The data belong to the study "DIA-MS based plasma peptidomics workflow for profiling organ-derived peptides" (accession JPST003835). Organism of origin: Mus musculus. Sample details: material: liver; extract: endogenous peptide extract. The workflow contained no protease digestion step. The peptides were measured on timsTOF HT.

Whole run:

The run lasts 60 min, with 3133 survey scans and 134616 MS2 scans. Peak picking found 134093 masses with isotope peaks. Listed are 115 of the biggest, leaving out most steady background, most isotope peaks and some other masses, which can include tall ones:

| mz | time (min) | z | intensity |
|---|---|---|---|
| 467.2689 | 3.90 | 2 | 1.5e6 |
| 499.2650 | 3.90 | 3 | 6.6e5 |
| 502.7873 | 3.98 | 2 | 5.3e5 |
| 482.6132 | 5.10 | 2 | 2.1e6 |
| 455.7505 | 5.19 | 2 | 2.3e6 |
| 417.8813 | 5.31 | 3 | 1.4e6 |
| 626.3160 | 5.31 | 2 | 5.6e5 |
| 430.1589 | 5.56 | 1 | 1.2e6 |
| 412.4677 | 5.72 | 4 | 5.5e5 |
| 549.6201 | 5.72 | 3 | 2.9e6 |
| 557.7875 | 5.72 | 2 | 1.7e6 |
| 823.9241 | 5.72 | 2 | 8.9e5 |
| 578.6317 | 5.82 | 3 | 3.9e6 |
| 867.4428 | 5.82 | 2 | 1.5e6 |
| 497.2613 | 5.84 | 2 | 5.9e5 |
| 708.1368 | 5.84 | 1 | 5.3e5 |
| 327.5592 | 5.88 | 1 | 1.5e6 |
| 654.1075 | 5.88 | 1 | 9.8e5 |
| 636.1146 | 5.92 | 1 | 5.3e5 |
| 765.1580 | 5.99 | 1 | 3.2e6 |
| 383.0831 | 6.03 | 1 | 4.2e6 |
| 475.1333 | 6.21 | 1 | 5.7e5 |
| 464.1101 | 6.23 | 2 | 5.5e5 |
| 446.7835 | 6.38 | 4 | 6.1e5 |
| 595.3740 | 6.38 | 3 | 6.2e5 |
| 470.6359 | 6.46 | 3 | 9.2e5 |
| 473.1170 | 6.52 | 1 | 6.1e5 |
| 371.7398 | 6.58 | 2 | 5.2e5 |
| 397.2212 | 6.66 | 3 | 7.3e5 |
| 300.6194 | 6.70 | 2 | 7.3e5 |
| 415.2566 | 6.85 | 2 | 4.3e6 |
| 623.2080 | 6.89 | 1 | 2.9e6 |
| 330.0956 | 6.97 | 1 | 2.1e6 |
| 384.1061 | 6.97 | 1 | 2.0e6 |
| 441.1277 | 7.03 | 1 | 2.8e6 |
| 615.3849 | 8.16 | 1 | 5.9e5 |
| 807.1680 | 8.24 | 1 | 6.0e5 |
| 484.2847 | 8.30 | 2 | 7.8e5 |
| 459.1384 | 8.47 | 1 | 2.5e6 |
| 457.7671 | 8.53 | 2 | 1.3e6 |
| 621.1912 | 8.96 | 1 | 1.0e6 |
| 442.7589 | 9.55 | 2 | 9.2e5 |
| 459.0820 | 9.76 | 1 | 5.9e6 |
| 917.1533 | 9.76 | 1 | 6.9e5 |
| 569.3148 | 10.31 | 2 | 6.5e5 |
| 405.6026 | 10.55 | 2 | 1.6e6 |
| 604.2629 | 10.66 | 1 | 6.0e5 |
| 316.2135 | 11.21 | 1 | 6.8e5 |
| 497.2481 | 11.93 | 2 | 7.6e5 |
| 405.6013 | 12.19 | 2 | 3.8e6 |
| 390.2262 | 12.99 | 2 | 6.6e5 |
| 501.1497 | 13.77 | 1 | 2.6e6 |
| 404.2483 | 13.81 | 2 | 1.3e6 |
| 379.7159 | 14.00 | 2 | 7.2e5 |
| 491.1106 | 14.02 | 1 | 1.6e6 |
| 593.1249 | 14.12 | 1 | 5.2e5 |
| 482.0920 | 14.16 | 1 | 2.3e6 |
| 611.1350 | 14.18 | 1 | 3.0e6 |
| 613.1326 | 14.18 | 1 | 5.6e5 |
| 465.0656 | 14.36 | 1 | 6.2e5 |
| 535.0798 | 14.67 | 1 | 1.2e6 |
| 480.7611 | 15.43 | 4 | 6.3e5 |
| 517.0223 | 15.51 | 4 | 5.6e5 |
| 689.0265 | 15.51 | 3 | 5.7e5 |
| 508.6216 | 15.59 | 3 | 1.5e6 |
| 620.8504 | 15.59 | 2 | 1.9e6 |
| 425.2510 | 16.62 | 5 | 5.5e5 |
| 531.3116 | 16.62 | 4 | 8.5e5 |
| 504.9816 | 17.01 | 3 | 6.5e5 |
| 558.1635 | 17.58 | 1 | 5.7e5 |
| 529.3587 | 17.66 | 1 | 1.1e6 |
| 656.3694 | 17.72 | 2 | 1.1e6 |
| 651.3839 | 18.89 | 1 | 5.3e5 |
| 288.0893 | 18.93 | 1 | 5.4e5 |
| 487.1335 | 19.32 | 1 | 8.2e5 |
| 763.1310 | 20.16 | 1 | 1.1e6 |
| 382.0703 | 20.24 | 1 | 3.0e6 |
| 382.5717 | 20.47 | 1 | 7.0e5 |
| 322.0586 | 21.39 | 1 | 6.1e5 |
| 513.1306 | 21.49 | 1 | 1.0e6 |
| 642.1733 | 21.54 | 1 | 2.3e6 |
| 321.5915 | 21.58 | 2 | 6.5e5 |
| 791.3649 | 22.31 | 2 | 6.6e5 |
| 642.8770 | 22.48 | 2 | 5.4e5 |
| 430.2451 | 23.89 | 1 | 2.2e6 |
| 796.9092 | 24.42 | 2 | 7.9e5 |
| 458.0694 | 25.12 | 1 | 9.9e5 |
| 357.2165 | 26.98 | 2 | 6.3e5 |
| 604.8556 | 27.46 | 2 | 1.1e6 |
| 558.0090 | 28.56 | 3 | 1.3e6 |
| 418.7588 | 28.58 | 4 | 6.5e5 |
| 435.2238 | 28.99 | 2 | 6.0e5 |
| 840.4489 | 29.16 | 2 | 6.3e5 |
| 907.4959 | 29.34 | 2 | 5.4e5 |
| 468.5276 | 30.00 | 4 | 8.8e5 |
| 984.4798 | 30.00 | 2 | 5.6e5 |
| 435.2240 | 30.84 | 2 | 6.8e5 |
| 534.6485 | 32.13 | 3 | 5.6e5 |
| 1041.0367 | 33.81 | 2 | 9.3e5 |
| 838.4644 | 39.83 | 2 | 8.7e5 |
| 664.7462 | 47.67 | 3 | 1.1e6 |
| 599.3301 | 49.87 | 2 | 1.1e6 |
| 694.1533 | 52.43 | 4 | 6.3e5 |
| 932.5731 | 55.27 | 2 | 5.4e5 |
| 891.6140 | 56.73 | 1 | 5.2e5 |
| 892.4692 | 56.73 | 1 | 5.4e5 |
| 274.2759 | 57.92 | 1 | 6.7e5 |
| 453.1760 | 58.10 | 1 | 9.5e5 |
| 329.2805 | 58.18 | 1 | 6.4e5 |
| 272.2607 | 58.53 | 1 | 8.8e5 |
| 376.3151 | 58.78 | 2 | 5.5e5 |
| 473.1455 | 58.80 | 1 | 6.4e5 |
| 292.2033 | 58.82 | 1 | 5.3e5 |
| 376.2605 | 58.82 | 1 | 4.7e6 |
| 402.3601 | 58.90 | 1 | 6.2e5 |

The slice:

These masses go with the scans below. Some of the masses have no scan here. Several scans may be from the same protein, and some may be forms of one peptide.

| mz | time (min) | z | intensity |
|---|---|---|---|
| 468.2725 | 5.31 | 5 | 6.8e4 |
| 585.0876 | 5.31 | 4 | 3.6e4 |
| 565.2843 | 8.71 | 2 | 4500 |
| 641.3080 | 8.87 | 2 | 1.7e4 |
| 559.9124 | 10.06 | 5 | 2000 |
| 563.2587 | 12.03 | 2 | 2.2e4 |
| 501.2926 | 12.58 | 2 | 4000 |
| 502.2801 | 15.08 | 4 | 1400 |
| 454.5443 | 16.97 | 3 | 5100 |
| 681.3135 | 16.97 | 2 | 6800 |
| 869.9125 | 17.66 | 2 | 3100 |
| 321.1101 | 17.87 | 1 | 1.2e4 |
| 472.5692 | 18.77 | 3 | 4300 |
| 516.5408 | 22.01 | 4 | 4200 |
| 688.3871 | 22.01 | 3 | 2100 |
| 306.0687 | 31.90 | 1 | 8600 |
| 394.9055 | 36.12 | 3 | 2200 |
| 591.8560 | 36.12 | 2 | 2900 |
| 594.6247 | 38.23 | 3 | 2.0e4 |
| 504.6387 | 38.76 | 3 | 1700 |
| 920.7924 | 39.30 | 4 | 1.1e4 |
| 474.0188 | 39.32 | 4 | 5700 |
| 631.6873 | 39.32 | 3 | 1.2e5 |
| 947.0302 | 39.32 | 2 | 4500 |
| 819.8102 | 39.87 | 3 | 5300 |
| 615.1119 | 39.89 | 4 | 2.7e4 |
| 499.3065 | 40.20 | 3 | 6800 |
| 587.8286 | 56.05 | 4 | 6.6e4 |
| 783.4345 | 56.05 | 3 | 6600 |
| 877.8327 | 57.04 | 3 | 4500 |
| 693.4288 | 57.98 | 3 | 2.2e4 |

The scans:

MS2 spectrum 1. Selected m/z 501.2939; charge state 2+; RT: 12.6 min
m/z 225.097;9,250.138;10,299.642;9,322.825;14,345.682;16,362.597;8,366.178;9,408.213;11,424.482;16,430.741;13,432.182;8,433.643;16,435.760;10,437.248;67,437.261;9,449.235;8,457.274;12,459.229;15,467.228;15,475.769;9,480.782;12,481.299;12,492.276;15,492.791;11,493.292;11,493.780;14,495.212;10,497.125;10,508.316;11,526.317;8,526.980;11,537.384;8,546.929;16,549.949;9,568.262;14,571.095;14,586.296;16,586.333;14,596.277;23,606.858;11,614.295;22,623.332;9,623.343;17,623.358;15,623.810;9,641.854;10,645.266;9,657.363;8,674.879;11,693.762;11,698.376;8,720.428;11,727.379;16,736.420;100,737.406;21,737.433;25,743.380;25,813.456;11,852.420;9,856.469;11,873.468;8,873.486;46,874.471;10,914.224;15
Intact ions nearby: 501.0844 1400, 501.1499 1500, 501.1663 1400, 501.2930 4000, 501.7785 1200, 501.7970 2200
Assignments:
366.178	int. HLD
437.248	y7(2+)
467.228	int. HLDT
508.316	y4
623.343	y5
856.469	y7-NH3
873.486	y7
First choice: KHLDTFLK
Assignment confidence: almost certain

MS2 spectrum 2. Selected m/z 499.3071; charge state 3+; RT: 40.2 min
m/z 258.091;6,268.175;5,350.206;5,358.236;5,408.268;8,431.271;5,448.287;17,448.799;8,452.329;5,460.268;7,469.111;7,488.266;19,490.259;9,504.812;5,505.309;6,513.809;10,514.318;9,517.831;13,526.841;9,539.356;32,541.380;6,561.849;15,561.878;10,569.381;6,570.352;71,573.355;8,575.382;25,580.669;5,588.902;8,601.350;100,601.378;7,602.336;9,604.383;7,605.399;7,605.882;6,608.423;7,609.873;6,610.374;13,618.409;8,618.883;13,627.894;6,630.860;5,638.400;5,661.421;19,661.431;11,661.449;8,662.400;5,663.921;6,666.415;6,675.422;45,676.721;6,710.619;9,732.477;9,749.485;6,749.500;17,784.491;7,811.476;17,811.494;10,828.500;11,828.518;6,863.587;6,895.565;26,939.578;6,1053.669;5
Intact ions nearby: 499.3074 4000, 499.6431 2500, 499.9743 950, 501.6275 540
Assignments:
448.287	y8(2+)
460.268	a4
488.266	b4
514.318	int. RIMI
517.831	b9-H2O(2+)
526.841	b9(2+)
539.356	int. PLKIS
561.849	b10-NH3(2+)
570.352	b10(2+)
573.355	a5
601.350	b5
609.873	b11-H2O(2+)
610.374	b11-NH3(2+)
618.883	b11(2+)
666.415	b12-H2O(2+)
675.422	b12(2+)
811.494	b7
895.565	y8
939.578	b8
First choice: SRIMIPLKISPLQ
Assignment confidence: almost certain

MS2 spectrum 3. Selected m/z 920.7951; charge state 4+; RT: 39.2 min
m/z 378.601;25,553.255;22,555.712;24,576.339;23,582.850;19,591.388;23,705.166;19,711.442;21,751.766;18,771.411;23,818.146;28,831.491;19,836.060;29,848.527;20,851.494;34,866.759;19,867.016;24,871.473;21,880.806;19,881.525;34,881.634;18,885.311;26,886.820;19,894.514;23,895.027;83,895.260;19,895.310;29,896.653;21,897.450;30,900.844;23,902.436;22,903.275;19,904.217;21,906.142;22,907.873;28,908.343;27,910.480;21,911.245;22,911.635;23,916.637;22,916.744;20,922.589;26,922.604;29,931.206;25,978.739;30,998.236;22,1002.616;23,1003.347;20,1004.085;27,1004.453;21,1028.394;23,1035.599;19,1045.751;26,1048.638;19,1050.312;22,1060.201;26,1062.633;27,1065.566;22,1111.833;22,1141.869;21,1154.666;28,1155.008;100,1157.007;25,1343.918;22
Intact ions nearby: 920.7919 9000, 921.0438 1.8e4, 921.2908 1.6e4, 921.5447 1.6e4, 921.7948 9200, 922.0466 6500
Assignments: no assignments
First choice: unidentified

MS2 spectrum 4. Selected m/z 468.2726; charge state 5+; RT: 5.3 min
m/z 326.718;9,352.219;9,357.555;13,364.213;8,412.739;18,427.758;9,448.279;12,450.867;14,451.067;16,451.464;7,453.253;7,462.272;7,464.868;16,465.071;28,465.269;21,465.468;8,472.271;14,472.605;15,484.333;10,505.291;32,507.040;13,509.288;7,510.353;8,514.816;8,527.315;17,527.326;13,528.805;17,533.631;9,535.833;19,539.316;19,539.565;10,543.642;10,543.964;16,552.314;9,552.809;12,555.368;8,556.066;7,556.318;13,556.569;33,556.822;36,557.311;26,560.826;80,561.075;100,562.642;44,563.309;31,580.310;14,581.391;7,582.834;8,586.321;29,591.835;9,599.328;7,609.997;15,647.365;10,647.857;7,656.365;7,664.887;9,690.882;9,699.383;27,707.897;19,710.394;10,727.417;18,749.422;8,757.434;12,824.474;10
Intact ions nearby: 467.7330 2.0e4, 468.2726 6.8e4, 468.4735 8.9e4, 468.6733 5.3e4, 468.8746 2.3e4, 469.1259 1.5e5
Assignments:
326.718	b6(2+)
357.555	y9(3+)
412.739	b8(2+)
462.272	b9(2+)
464.868	p-NH3(5+)
465.071	p-NH3(5+) iso1
465.269	p-NH3(5+) iso2
465.468	p-NH3(5+) iso3
472.271	y12(3+)
472.605	y12(3+) iso1
505.291	y13(3+)
510.353	b4
527.315	y9-NH3(2+)
535.833	y9(2+)
543.642	y14(3+)
560.826	b11-H2O(2+)
562.642	y15(3+)
581.391	b5
586.321	y16(3+)
591.835	y10-NH3(2+)
609.997	y17(3+)
699.383	y12-NH3(2+)
707.897	y12(2+)
757.434	y13(2+)
824.474	b8
First choice: PKRKAAGDVSQEPKRRSARLS
Assignment confidence: highly likely

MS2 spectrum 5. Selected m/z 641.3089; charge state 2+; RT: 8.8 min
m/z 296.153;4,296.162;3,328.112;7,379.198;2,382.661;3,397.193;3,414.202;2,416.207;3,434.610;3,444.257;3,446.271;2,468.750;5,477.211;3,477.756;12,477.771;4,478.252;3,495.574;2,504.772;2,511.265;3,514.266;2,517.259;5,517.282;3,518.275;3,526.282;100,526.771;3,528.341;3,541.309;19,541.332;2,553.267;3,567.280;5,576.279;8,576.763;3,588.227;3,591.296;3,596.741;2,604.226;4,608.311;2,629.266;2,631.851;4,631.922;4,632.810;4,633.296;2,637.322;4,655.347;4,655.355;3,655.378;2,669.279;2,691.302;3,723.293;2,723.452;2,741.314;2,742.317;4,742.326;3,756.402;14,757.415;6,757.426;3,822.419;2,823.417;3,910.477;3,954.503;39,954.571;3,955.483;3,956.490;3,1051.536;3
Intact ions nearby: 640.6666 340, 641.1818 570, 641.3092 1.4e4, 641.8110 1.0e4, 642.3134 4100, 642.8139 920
Assignments:
296.162	int. PPT
328.112	b3
414.202	int. PTTN
444.257	y4
468.750	y9-H2O(2+)
477.756	y9(2+)
517.282	y10-H2O(2+)
526.282	y10(2+)
541.309	y5
655.355	y6
723.293	b7-H2O
741.314	b7
756.402	y7
954.503	y9
First choice: DDPPTTNPPTAR
Assignment confidence: almost certain

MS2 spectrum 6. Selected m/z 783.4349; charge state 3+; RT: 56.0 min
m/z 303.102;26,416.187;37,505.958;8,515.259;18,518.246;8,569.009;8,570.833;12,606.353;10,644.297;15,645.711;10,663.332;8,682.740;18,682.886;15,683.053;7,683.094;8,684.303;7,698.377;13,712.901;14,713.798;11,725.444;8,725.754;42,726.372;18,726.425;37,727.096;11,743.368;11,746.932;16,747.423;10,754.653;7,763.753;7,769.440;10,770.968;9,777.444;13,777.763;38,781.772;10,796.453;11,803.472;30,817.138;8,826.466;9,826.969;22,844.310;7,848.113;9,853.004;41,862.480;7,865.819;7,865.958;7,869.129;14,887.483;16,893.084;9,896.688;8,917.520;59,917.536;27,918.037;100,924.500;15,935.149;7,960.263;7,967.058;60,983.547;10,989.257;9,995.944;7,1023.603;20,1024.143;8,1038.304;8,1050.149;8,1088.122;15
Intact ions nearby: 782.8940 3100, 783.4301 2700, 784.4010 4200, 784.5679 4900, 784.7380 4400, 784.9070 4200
Assignments:
303.102	b2
416.187	b3
515.259	b4
570.833	b9(2+)
644.297	b5
682.740	y19(3+)
682.886	y13(2+)
712.901	b12(2+)
725.754	y20(3+)
743.368	b6
746.932	y14(2+)
777.444	p-H2O(3+)
777.763	p-NH3(3+)
796.453	y8
803.472	y15(2+)
826.466	b14(2+)
853.004	y16(2+)
917.520	y17(2+)
924.500	y9
967.058	y18(2+)
1023.603	y19(2+)
1088.122	y20(2+)
First choice: [Acetyl]-MELVEVLKRGVQQVTGHGGLR
Assignment confidence: almost certain

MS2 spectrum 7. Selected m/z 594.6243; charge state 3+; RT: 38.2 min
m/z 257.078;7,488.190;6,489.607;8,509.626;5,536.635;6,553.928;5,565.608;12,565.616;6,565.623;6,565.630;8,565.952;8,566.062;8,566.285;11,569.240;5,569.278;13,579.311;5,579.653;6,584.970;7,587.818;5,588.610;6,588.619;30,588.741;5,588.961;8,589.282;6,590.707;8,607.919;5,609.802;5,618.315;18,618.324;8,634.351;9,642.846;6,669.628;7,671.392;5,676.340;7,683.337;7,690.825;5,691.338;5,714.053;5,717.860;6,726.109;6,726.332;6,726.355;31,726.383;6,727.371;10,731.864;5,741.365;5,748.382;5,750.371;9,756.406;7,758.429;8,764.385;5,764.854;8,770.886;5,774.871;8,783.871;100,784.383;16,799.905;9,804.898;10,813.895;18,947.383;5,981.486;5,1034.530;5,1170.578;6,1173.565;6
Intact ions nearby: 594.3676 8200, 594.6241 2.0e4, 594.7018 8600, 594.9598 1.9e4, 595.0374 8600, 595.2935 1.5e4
Assignments:
565.616	y14(3+)
565.952	y14(3+) iso1
566.285	y14(3+) iso2
588.619	p-H2O(3+)
609.802	y10-NH3(2+)
618.324	y10(2+)
690.825	b12(2+)
726.355	y12(2+)
758.429	y6
774.871	y13-H2O(2+)
783.871	y13(2+)
804.898	b14-H2O(2+)
813.895	b14(2+)
First choice: SKDSEGSWFRSLFVH
Assignment confidence: highly likely

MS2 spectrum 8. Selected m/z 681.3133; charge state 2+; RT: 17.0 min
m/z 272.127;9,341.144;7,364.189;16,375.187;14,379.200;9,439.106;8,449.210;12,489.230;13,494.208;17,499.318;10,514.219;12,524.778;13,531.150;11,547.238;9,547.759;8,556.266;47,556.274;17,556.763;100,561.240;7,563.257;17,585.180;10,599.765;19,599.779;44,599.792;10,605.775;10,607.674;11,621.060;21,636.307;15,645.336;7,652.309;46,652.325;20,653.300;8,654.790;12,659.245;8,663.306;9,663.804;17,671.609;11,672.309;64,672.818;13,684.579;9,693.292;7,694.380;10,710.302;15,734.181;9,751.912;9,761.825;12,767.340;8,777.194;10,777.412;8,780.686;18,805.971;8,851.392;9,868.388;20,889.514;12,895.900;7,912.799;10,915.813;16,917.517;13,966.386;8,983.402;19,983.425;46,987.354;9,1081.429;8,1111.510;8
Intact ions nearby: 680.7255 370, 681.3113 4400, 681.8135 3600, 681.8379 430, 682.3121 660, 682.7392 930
Assignments:
379.200	b3
547.759	y9-NH3(2+)
556.266	y9(2+)
563.257	b5-H2O
599.779	y10(2+)
652.325	y5
672.309	p-H2O(2+)
710.302	b6
868.388	y7
966.386	y8-NH3
983.425	y8
1111.510	y9
First choice: YSKDSEGSWFR
Assignment confidence: almost certain

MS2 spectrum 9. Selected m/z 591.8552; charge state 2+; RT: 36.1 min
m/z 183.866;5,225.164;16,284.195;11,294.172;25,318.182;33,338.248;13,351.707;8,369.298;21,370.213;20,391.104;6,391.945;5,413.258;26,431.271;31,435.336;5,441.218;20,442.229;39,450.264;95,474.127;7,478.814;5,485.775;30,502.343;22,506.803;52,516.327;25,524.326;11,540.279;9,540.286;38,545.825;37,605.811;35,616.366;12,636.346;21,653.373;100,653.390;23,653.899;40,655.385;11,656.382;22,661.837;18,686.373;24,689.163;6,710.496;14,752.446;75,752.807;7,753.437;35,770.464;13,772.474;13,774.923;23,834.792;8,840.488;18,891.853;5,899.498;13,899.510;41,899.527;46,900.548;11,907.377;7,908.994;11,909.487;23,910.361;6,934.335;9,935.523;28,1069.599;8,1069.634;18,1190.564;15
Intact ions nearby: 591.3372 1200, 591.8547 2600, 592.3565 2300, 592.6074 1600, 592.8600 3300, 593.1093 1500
Assignments:
284.195	b3
318.182	y5-H2O(2+)
413.258	b4-H2O
431.271	b4
441.218	y3
450.264	y7(2+)
506.803	y8(2+)
540.286	y4
636.346	y5-NH3
653.373	y5
752.446	y6
899.510	y7
1069.599	y9
First choice: LGLFVLVHRE
Assignment confidence: almost certain

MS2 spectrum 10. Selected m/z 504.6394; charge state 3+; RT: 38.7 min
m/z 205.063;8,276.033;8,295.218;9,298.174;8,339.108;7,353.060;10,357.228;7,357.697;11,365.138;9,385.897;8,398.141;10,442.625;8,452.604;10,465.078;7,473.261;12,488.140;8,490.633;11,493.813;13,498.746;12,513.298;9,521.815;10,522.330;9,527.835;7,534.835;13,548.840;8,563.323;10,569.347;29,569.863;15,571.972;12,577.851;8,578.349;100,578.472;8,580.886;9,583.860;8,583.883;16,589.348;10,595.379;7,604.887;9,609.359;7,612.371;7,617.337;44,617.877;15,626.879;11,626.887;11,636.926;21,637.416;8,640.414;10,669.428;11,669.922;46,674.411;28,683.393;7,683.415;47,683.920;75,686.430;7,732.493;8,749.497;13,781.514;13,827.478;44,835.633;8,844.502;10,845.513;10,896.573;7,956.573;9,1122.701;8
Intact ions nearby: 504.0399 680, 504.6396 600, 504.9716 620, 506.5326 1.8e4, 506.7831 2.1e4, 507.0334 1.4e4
Compared with scan 2, the neutral mass is about 16.00 Da heavier. Shifted by that mass, divided by the ion's charge: scan 2's b5 to 617.337, b7 to 827.478, b9(2+) to 534.835, b10(2+) to 578.349, b11(2+) to 626.879.
Assignments:
298.174	int. ISP
357.228	b3
357.697	b6(2+)
385.897	y10(3+)
534.835	b9(2+)
569.347	b10-H2O(2+)
578.349	b10(2+)
589.348	a5
617.337	b5
617.877	b11-H2O(2+)
626.879	b11(2+)
674.411	b12-H2O(2+)
683.415	b12(2+)
683.920	b12(2+) iso1
827.478	b7
First choice: SRIM[Oxidation]IPLKISPLQ
Assignment confidence: almost certain

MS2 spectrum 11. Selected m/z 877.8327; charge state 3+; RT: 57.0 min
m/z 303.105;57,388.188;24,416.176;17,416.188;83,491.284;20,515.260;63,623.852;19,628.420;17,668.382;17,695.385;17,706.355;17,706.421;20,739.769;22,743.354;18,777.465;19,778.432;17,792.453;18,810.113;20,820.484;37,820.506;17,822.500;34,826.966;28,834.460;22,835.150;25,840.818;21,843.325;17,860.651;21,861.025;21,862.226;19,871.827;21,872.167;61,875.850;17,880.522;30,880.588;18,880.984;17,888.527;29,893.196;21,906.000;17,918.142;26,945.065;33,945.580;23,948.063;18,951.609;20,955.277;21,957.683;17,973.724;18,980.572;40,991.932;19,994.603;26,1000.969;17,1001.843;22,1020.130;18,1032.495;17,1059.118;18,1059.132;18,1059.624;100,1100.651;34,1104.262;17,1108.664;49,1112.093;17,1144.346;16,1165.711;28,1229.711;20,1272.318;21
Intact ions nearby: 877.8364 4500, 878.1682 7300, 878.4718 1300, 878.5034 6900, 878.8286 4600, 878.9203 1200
Relative to scan 6, this peptide measures about 283.19 Da heavier. Shared peaks include that scan's b2, b3, b4 and b6. Moved by the same mass, divided by the ion's charge: that scan's y14(2+) to 888.527 (y17(2+) here), y15(2+) to 945.065 (y18(2+) here), y16(2+) to 994.603 (y19(2+) here), y17(2+) to 1059.118 (y20(2+) here), y18(2+) to 1108.664 (y21(2+) here).
Assignments:
303.105	b2
388.188	a3
416.188	b3
515.260	b4
628.420	y6
668.382	y13(2+)
743.354	b6
822.500	y8
871.827	p-H2O(3+)
872.167	p-NH3(3+)
888.527	y17(2+)
945.065	y18(2+)
980.572	y10
994.603	y19(2+)
1059.118	y20(2+)
1108.664	y21(2+)
1229.711	y23(2+)
First choice: [Acetyl]-MELVEVLKRGVQQVTGHGGLRGLL
Assignment confidence: highly likely

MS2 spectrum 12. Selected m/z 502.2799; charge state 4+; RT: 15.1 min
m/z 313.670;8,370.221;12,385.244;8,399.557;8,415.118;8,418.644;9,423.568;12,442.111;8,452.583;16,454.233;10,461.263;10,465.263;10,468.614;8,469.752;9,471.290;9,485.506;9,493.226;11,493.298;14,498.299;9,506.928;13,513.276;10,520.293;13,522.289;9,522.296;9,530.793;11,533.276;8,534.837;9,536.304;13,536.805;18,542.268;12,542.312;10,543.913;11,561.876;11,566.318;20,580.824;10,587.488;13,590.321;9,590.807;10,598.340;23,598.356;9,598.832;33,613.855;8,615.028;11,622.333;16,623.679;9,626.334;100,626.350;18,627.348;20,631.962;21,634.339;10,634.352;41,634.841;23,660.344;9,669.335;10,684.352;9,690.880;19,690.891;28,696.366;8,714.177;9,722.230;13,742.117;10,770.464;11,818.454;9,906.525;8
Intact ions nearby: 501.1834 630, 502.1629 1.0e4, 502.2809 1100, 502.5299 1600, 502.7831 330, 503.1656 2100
Assignments:
313.670	b7(2+)
370.221	b4
399.557	y10(3+)
533.276	y9-H2O(2+)
590.321	y10-NH3(2+)
598.340	a7
598.832	y10(2+)
626.334	b7
634.339	y11(2+)
690.891	y12(2+)
906.525	b10-NH3
First choice: VRGGGAQLALEMAAGRRRH
Assignment confidence: about even

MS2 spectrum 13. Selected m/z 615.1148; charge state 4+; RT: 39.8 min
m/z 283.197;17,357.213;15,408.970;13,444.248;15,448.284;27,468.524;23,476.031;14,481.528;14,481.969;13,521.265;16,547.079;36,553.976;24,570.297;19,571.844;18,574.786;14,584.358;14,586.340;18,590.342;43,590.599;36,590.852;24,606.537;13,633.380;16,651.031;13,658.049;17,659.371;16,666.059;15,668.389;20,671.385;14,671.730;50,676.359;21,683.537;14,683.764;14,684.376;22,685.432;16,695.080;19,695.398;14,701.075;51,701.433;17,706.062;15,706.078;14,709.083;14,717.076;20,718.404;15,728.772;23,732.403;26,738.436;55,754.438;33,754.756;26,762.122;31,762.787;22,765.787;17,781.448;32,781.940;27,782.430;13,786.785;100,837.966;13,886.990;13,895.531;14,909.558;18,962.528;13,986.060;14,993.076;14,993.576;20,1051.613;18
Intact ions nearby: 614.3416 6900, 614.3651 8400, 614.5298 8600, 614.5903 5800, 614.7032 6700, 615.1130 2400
Assignments:
283.197	b5(2+)
357.213	y3
444.248	y4
448.284	y8(2+)
553.976	b14(3+)
590.342	y20(4+)
668.389	y6-NH3
685.432	y6
701.075	b18(3+)
754.438	y19(3+)
781.940	b13(2+)
786.785	y20(3+)
886.990	b15(2+)
962.528	b8
First choice: VPLVRHMESRIMIPLKISPLQ
Assignment confidence: highly likely

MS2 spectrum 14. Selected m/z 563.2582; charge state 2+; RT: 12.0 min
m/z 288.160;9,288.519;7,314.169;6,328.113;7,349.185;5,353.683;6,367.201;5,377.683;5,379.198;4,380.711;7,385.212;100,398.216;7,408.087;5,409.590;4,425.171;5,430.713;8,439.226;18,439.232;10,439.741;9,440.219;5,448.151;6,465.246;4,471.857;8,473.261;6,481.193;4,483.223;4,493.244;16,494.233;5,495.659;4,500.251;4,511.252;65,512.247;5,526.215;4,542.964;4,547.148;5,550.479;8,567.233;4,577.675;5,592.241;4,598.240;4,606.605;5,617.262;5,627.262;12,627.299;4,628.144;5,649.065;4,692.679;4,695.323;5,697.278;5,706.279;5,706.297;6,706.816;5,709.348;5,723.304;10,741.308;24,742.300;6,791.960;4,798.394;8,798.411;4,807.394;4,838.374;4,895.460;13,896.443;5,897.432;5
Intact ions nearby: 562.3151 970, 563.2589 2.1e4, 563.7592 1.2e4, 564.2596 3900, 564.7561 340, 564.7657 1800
Relative to scan 5, the neutral mass is about 156.10 Da lighter. Recurring here: scan 5's b3 and b7. Moved by the same mass: scan 5's y4 to 288.160 (y3 here), y5 to 385.212 (y4 here), y9 to 798.394 (y8 here).
Assignments:
288.160	y3
328.113	b3
367.201	y4-H2O
385.212	y4
425.171	b4
511.252	int. PPTTN
526.215	b5
627.262	b6
723.304	b7-H2O
741.308	b7
798.394	y8
838.374	b8
895.460	y9
First choice: DDPPTTNPPTA
Assignment confidence: almost certain

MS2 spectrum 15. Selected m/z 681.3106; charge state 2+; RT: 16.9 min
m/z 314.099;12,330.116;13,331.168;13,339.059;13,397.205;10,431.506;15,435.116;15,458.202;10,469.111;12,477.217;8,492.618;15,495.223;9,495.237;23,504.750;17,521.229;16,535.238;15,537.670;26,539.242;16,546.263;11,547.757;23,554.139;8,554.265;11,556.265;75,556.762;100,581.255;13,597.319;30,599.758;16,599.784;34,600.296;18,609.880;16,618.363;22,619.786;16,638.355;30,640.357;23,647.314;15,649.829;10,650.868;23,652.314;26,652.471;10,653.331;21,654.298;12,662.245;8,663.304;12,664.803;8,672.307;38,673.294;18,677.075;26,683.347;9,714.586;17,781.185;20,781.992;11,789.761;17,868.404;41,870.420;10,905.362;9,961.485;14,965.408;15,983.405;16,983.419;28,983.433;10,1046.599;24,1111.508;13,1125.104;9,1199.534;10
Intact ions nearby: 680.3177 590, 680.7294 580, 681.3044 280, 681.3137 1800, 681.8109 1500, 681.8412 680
Same precursor as scan 8 and at about the same time. The peaks in common include that scan's y5, y7, y8, y9, y9(2+) and y10(2+).
Assignments:
547.757	y9-NH3(2+)
556.265	y9(2+)
556.762	y9(2+) iso1
581.255	b5
599.784	y10(2+)
652.314	y5
672.307	p-H2O(2+)
868.404	y7
965.408	y8-H2O
983.419	y8
1111.508	y9
First choice: YSKDSEGSWFR
Assignment confidence: almost certain

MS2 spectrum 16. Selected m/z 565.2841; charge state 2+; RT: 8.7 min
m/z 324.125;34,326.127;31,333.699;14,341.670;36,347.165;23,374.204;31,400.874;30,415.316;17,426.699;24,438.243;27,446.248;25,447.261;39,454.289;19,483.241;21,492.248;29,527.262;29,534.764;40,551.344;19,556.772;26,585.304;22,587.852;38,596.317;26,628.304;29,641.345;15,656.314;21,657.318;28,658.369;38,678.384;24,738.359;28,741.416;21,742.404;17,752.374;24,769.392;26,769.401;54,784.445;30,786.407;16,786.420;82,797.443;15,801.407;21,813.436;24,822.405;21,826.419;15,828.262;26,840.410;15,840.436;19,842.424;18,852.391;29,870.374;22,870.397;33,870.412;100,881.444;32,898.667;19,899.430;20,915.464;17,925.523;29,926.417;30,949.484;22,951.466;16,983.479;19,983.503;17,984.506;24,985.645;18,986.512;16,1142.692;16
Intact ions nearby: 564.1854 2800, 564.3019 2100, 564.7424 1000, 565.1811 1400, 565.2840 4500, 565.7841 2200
Assignments:
374.204	y3
426.699	b7-H2O(2+)
483.241	b8-H2O(2+)
492.248	b8(2+)
556.772	p-NH3(2+)
628.304	b5
658.369	y5
738.359	b6-H2O
769.392	y6-NH3
786.420	y6
852.391	b7-H2O
870.412	b7
915.464	y7
983.479	b8
986.512	y8
First choice: [Acetyl]-TAEQRQNLQ
Assignment confidence: almost certain

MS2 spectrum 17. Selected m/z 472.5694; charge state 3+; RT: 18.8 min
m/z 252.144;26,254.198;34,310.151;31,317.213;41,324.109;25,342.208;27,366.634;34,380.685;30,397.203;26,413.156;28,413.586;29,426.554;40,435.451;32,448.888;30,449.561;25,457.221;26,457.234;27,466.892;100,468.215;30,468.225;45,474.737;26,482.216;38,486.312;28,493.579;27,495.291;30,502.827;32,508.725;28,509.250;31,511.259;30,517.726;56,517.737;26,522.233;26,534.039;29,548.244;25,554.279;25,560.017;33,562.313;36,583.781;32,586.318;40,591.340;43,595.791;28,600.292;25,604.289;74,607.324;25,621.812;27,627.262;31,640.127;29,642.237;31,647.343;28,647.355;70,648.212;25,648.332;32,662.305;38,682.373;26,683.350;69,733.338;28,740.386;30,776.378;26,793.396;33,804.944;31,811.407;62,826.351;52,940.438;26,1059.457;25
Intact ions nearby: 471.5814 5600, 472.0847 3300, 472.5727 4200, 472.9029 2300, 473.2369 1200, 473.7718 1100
Assignments:
310.151	b3
397.203	y6-H2O(2+)
448.888	y11(3+)
466.892	p-NH3(3+)
468.225	b5
474.737	y7(2+)
508.725	b9-H2O(2+)
517.726	b9(2+)
604.289	y10(2+)
683.350	y5
733.338	b7
793.396	y6-H2O
811.407	y6
First choice: AHTSAHQWDLLH
Assignment confidence: almost certain

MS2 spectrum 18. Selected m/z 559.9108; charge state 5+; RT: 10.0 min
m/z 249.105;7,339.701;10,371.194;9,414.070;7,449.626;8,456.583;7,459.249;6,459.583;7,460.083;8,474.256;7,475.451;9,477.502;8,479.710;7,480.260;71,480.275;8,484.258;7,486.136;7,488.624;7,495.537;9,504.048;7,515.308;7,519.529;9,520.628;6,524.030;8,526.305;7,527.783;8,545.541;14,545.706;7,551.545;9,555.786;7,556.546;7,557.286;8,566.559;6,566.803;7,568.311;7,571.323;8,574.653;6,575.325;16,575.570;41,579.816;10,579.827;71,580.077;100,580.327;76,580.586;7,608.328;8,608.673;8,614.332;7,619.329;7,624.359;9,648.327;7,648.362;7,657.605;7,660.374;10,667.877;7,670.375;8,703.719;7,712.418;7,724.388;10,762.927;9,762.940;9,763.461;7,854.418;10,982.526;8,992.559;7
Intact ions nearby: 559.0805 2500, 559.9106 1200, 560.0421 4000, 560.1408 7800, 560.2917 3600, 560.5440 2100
Assignments:
480.260	b4
712.418	y12(2+)
762.940	y13(2+)
982.526	y8
First choice: HKVDPRKDAHSTLLSKKETSNLYK
Assignment confidence: about even

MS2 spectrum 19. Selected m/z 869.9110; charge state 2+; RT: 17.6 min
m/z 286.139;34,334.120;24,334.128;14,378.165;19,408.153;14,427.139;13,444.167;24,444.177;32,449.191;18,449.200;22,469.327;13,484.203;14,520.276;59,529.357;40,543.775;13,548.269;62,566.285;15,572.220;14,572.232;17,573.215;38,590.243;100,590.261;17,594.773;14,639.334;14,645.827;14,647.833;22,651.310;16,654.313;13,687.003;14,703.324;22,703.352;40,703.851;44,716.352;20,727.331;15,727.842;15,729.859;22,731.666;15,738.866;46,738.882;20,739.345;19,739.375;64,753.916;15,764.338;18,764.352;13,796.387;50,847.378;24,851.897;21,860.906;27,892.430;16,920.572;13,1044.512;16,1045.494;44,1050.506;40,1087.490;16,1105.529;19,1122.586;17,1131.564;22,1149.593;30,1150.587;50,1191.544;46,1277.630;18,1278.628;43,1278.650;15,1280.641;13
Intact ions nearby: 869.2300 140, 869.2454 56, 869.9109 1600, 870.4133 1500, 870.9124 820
Assignments:
286.139	b3
334.128	y3
444.177	y4-H2O
449.200	b4
520.276	a5
548.269	b5
566.285	b11-H2O(2+)
572.232	y5-H2O
573.215	y5-NH3
590.243	y5
639.334	b12(2+)
703.352	b13(2+)
703.851	b13(2+) iso1
727.331	y13(2+)
729.859	b14-H2O(2+)
738.866	b14(2+)
764.352	b7
796.387	b15(2+)
847.378	y8
860.906	p-H2O(2+)
892.430	b8
1050.506	b10
1087.490	y10-NH3
1131.564	b11-H2O
1149.593	b11
1191.544	y11
1277.630	b12
First choice: DGIYVSEKGTVQQADE
Assignment confidence: almost certain

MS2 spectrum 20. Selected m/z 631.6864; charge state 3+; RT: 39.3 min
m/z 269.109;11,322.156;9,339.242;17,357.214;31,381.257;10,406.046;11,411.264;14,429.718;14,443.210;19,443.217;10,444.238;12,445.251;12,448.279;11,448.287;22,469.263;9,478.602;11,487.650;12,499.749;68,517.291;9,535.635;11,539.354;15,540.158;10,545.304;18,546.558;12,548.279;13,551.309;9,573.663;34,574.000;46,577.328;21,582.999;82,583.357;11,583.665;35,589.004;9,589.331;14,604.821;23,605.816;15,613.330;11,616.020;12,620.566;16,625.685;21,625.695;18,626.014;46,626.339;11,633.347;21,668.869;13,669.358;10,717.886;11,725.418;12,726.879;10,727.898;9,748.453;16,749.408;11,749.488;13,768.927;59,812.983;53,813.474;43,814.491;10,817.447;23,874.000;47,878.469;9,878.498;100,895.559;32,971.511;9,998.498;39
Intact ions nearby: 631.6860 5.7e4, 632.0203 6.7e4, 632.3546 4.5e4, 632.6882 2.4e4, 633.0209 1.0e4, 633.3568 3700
Against scan 2, this peptide measures about 397.14 Da heavier. The peaks in common include that scan's y8 and y8(2+). Moved by the same mass, divided by the ion's charge: that scan's b5 to 998.498 (b8 here), b9(2+) to 725.418 (b12(2+) here), b10(2+) to 768.927 (b13(2+) here), b11(2+) to 817.447 (b14(2+) here), b12(2+) to 874.000 (b15(2+) here).
Assignments:
269.109	b2
339.242	int. PLK
357.214	y3
411.264	int. ISPL
443.210	b7(2+)
444.238	y4
448.287	y8(2+)
499.749	b8(2+)
548.279	b9(2+)
604.821	b10(2+)
625.685	p-H2O(3+)
626.014	p-NH3(3+)
668.869	b11(2+)
725.418	b12(2+)
748.453	y13(2+)
768.927	b13(2+)
812.983	y14(2+)
817.447	b14(2+)
874.000	b15(2+)
878.498	y15(2+)
895.559	y8
998.498	b8
First choice: HMESRIMIPLKISPLQ
Assignment confidence: almost certain

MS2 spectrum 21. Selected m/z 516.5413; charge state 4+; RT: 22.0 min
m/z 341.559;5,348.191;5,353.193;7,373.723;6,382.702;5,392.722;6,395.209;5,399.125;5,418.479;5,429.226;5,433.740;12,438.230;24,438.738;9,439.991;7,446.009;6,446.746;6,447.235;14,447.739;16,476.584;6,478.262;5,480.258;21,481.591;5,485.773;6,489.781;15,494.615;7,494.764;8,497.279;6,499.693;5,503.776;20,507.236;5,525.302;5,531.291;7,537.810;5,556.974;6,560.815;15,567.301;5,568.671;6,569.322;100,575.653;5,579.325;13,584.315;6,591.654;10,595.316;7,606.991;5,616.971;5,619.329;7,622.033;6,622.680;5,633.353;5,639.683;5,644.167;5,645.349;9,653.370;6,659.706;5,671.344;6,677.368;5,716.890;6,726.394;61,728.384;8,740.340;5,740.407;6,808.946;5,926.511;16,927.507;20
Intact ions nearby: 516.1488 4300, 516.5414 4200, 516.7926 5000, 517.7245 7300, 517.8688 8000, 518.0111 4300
Assignments:
348.191	b3
433.740	y8-H2O(2+)
480.258	int. HKVD
497.279	int. DPRK
503.776	b9-NH3(2+)
569.322	y10(2+)
584.315	b5
606.991	b16(3+)
808.946	y14(2+)
926.511	b8
First choice: SLFVHKVDPRKDAHSTLL
Assignment confidence: highly likely

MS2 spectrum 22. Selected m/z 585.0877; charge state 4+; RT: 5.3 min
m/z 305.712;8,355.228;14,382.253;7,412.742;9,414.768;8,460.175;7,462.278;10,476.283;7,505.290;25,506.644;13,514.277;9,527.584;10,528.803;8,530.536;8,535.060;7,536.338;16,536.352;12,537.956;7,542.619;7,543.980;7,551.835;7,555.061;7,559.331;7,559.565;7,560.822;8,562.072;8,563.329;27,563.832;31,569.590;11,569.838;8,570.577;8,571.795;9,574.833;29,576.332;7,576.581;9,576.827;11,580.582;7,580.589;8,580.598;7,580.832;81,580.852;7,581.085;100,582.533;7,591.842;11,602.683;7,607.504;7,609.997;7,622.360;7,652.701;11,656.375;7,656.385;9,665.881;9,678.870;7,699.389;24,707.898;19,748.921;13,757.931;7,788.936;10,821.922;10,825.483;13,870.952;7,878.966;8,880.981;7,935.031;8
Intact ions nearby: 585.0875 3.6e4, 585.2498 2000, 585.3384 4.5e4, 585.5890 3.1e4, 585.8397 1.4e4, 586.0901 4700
The same neutral mass as scan 4, at another charge and at about the same time. Recurring here: that scan's b8(2+), b9(2+), y12(2+), y13(3+) and y17(3+).
Assignments:
355.228	b7(2+)
382.253	b3
412.742	b8(2+)
462.278	b9(2+)
505.290	y13(3+)
528.803	y19(4+)
560.822	b11-H2O(2+)
580.582	p-H2O(4+)
580.832	p-NH3(4+)
581.085	p-NH3(4+) iso1
591.842	y10-NH3(2+)
609.997	y17(3+)
652.701	y18(3+)
699.389	y12-NH3(2+)
707.898	y12(2+)
748.921	y13-NH3(2+)
878.966	y16(2+)
First choice: PKRKAAGDVSQEPKRRSARLS
Assignment confidence: highly likely

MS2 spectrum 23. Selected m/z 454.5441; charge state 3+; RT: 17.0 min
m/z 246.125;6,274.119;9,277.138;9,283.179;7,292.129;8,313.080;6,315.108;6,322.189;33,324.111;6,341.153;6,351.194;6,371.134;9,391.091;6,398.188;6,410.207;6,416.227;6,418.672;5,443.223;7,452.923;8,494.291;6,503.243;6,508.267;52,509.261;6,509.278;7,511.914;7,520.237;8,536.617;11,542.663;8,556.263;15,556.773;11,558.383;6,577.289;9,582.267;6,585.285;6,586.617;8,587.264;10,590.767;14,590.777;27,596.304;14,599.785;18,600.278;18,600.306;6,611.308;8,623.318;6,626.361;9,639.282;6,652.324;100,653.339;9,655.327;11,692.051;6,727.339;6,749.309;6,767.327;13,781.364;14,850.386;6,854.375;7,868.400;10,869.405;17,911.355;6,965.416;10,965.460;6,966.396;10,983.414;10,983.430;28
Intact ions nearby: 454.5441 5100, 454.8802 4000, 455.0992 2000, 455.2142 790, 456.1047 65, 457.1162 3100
The same neutral mass as scan 8, at another charge and at about the same time. Shared peaks include scan 8's y5, y7, y8, y9(2+) and y10(2+).
Assignments:
246.125	y3-NH3(2+)
274.119	int. SW
322.189	y2
418.672	b8-H2O(2+)
508.267	y3
556.263	y9(2+)
577.289	y4-H2O
590.777	y10-H2O(2+)
599.785	y10(2+)
652.324	y5
749.309	b7-H2O
767.327	b7
781.364	y6
850.386	y7-H2O
868.400	y7
965.416	y8-H2O
966.396	y8-NH3
983.414	y8
First choice: YSKDSEGSWFR
Assignment confidence: almost certain

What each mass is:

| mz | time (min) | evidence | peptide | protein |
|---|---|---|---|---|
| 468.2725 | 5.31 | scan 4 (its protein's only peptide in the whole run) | PKRKAAGDVSQEPKRRSARLS | Hmgn5 (rests on one peptide) |
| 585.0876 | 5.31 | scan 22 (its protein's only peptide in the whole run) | PKRKAAGDVSQEPKRRSARLS | Hmgn5 (rests on one peptide) |
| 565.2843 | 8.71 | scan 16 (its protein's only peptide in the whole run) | [Acetyl]-TAEQRQNLQ | Rigi (rests on one peptide) |
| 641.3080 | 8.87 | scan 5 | DDPPTTNPPTAR | Ndufa12 |
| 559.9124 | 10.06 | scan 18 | HKVDPRKDAHSTLLSKKETSNLYK (uncertain) | Nipsnap1, if the peptide is right |
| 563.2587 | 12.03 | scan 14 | DDPPTTNPPTA | Ndufa12 |
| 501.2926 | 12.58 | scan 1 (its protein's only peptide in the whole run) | KHLDTFLK | Tpmt (rests on one peptide) |
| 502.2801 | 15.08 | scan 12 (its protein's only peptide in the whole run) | VRGGGAQLALEMAAGRRRH (uncertain) | Magix, if the peptide is right (rests on one peptide) |
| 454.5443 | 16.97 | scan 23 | YSKDSEGSWFR | Nipsnap1 |
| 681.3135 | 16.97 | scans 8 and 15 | YSKDSEGSWFR | Nipsnap1 |
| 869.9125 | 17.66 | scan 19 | DGIYVSEKGTVQQADE | Rpl9 |
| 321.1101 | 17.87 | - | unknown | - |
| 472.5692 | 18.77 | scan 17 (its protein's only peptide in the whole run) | AHTSAHQWDLLH | Fars2 (rests on one peptide) |
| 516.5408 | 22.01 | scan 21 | SLFVHKVDPRKDAHSTLL | Nipsnap1 |
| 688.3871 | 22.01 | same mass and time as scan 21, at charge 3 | SLFVHKVDPRKDAHSTLL | Nipsnap1 |
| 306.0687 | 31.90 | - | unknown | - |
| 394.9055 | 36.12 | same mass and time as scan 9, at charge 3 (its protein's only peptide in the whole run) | LGLFVLVHRE | Sec11a (rests on one peptide) |
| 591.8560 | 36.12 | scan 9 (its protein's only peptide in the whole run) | LGLFVLVHRE | Sec11a (rests on one peptide) |
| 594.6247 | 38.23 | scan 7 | SKDSEGSWFRSLFVH | Nipsnap1 |
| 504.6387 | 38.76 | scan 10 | SRIM[Oxidation]IPLKISPLQ | Nipsnap1 |
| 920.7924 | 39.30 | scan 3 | unknown | - |
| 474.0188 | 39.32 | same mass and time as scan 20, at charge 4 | HMESRIMIPLKISPLQ | Nipsnap1 |
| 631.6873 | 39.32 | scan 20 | HMESRIMIPLKISPLQ | Nipsnap1 |
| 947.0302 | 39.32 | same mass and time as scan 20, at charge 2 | HMESRIMIPLKISPLQ | Nipsnap1 |
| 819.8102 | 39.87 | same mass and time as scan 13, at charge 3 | VPLVRHMESRIMIPLKISPLQ | Nipsnap1 |
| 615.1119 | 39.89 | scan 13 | VPLVRHMESRIMIPLKISPLQ | Nipsnap1 |
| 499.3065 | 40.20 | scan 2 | SRIMIPLKISPLQ | Nipsnap1 |
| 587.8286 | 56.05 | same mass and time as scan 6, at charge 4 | [Acetyl]-MELVEVLKRGVQQVTGHGGLR | Ndufa12 |
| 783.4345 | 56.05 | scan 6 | [Acetyl]-MELVEVLKRGVQQVTGHGGLR | Ndufa12 |
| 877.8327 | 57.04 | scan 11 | [Acetyl]-MELVEVLKRGVQQVTGHGGLRGLL | Ndufa12 |
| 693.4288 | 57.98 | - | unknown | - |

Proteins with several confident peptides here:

- Scans 2, 7, 8, 10, 13, 15, 20, 21 and 23: 6 peptides of Protein NipSnap homolog 1 (Nipsnap1, O55125). These scans cover residues 35-63 and 264-284 of its 284 residues. Scan 18 may belong here too.
- Scans 5, 6, 11 and 14: 4 peptides of NADH dehydrogenase [ubiquinone] 1 alpha subcomplex subunit 12 (Ndufa12, Q7TMF3). These scans cover residues 1-24 and 95-106 of its 145 residues.